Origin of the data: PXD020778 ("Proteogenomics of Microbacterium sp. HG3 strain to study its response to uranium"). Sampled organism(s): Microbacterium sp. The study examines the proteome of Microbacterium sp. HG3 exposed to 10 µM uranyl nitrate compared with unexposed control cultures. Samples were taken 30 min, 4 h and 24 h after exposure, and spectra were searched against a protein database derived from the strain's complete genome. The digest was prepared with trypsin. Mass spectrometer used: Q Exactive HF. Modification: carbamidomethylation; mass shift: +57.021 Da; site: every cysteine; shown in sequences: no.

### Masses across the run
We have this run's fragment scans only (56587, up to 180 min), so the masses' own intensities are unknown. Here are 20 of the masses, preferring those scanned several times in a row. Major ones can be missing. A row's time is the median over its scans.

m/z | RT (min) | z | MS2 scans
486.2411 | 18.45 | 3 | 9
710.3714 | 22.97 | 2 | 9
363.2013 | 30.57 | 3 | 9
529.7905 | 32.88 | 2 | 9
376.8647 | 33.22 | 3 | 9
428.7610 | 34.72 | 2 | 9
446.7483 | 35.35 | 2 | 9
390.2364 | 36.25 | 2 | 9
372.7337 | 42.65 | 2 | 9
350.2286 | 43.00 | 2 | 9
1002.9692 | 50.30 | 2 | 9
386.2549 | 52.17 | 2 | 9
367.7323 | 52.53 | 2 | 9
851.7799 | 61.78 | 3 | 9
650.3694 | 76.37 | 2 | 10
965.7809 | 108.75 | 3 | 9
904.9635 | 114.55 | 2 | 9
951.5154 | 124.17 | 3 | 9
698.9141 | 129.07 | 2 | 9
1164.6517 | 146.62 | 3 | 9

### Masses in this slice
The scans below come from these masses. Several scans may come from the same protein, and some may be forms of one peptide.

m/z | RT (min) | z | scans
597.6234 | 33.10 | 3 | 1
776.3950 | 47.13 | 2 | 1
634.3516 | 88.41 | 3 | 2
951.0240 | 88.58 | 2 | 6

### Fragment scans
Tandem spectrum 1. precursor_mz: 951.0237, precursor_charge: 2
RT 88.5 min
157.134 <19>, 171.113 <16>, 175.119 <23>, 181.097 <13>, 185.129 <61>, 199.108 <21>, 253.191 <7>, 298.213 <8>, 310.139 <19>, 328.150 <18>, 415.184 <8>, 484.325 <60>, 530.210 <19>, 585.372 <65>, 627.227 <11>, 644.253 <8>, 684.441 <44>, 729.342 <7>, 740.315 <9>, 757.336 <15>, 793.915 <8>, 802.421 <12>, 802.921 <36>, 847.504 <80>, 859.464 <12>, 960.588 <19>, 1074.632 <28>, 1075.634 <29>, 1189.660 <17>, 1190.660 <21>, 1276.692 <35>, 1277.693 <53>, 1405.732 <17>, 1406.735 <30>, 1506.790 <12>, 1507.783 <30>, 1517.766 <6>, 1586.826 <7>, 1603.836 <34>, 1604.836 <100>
Peak labels:
175.12 → y1 +R
484.33 → y4 +PLV
585.37 → y5 +T
684.44 → y6 +V
847.50 → y7 +Y
960.59 → y8 +L
1074.63 → y9 +N
1189.66 → y10 +D
1276.69 → y11 +S
1405.73 → y12 +E
1506.79 → y13 +T
1603.84 → y14 +P
802.42 → y14²⁺
185.13 → b2 +LA
298.21 → b3 +L
157.13 → a2
171.11 → int PT-CO
181.10 → int PT-H2O
199.11 → int PT
310.14 → int PTE-H2O
328.15 → int PTE
415.18 → int PTES
530.21 → int PTESD
644.25 → int PTESDN
1075.63 → y9 M+1
1190.66 → y10 M+1
1277.69 → y11 M+1
Sequence: LALPTESDNLYVTPLVR
Confidence: high

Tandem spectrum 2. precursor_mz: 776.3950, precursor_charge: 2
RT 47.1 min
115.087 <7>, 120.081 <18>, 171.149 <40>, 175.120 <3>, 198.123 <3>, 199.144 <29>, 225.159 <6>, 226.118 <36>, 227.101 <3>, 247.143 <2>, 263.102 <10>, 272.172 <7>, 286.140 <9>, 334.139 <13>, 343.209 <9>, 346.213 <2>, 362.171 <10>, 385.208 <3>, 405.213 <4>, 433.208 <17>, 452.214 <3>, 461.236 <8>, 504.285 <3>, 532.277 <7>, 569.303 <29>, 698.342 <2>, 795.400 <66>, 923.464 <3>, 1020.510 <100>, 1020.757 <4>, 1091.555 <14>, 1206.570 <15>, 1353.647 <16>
Peak labels:
175.12 → y1 +R
272.17 → y2 +P
343.21 → y3 +A
569.30 → y5 +PE
698.34 → y6 +E
795.40 → y7 +P
923.46 → y8 +Q
1020.51 → y9 +P
1091.56 → y10 +A
1206.57 → y11 +D
1353.65 → y12 +F
199.14 → b2 +VV
346.21 → b3 +F
461.24 → b4 +D
532.28 → b5 +A
171.15 → a2
504.29 → a5
198.12 → int PQ-CO
226.12 → int PQ
227.10 → int PE
247.14 → int VF
263.10 → int FD
334.14 → int FDA
362.17 → int VFD
433.21 → int VFDA
452.21 → int PQPE
120.08 → immonium F
Sequence: VVFDAPQPEPEAPR
Confidence: high

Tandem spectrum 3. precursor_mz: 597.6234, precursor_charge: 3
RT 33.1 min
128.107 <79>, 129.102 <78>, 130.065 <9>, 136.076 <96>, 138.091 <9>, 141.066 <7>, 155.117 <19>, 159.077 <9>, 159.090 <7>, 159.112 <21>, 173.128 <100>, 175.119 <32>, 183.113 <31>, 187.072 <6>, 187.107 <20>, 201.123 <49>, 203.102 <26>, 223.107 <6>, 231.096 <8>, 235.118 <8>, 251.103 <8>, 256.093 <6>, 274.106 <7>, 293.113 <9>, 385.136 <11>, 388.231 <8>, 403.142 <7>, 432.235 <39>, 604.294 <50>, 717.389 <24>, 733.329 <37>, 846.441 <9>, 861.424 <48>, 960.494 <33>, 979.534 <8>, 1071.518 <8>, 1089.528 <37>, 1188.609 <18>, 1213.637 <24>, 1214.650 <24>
Peak labels:
175.12 → y1 +R
432.24 → y3 +AW
604.29 → y5 +GD
733.33 → y6 +E
861.42 → y7 +K
960.49 → y8 +V
1089.53 → y9 +E
1188.61 → y10 +V
201.12 → b2 +VT
1071.52 → y9-H2O
183.11 → b2-H2O
173.13 → a2
141.07 → int GT-H2O
159.08 → int GT
187.07 → int EG
256.09 → int DGT-H2O
274.11 → int DGT
159.09 → immonium W
Sequence: VTEDGTVEVKEGDAWR
Confidence: high

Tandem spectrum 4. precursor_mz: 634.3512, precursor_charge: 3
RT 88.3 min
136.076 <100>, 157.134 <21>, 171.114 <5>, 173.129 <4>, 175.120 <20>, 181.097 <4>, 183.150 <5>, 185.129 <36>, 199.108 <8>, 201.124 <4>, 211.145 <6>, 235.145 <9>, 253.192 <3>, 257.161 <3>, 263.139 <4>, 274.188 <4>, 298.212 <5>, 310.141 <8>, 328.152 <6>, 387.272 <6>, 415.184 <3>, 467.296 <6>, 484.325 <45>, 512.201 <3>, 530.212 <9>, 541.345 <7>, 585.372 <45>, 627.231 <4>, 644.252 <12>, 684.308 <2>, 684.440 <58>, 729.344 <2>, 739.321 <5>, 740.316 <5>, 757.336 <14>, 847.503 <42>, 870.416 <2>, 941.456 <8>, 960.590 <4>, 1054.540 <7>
Same neutral mass as scan 1, in a different charge state and at about the same time. Shared peaks include that scan's b2, b3, y1, y4, y5, y6, y7 and y8.
Peak labels:
175.12 → y1 +R
274.19 → y2 +V
387.27 → y3 +L
484.33 → y4 +P
585.37 → y5 +T
684.44 → y6 +V
847.50 → y7 +Y
960.59 → y8 +L
185.13 → b2 +LA
298.21 → b3 +L
941.46 → b9
1054.54 → b10 +L
257.16 → y2-NH3
467.30 → y4-NH3
157.13 → a2
171.11 → int PT-CO
173.13 → int VT-CO
181.10 → int PT-H2O
183.15 → int LP-CO
199.11 → int PT
201.12 → int VT
211.15 → int LP
235.15 → int YV-CO
263.14 → int YV
310.14 → int PTE-H2O
328.15 → int PTE
415.18 → int PTES
530.21 → int PTESD
644.25 → int PTESDN
136.08 → immonium Y
Sequence: LALPTESDNLYVTPLVR
Confidence: high

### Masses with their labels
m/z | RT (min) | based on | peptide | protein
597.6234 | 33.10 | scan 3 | VTEDGTVEVKEGDAWR | -
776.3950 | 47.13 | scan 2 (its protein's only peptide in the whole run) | VVFDAPQPEPEAPR | Transcriptional regulator (A0AAD3X316) (rests on one peptide)
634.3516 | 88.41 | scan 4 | LALPTESDNLYVTPLVR | -
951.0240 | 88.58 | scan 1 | LALPTESDNLYVTPLVR | -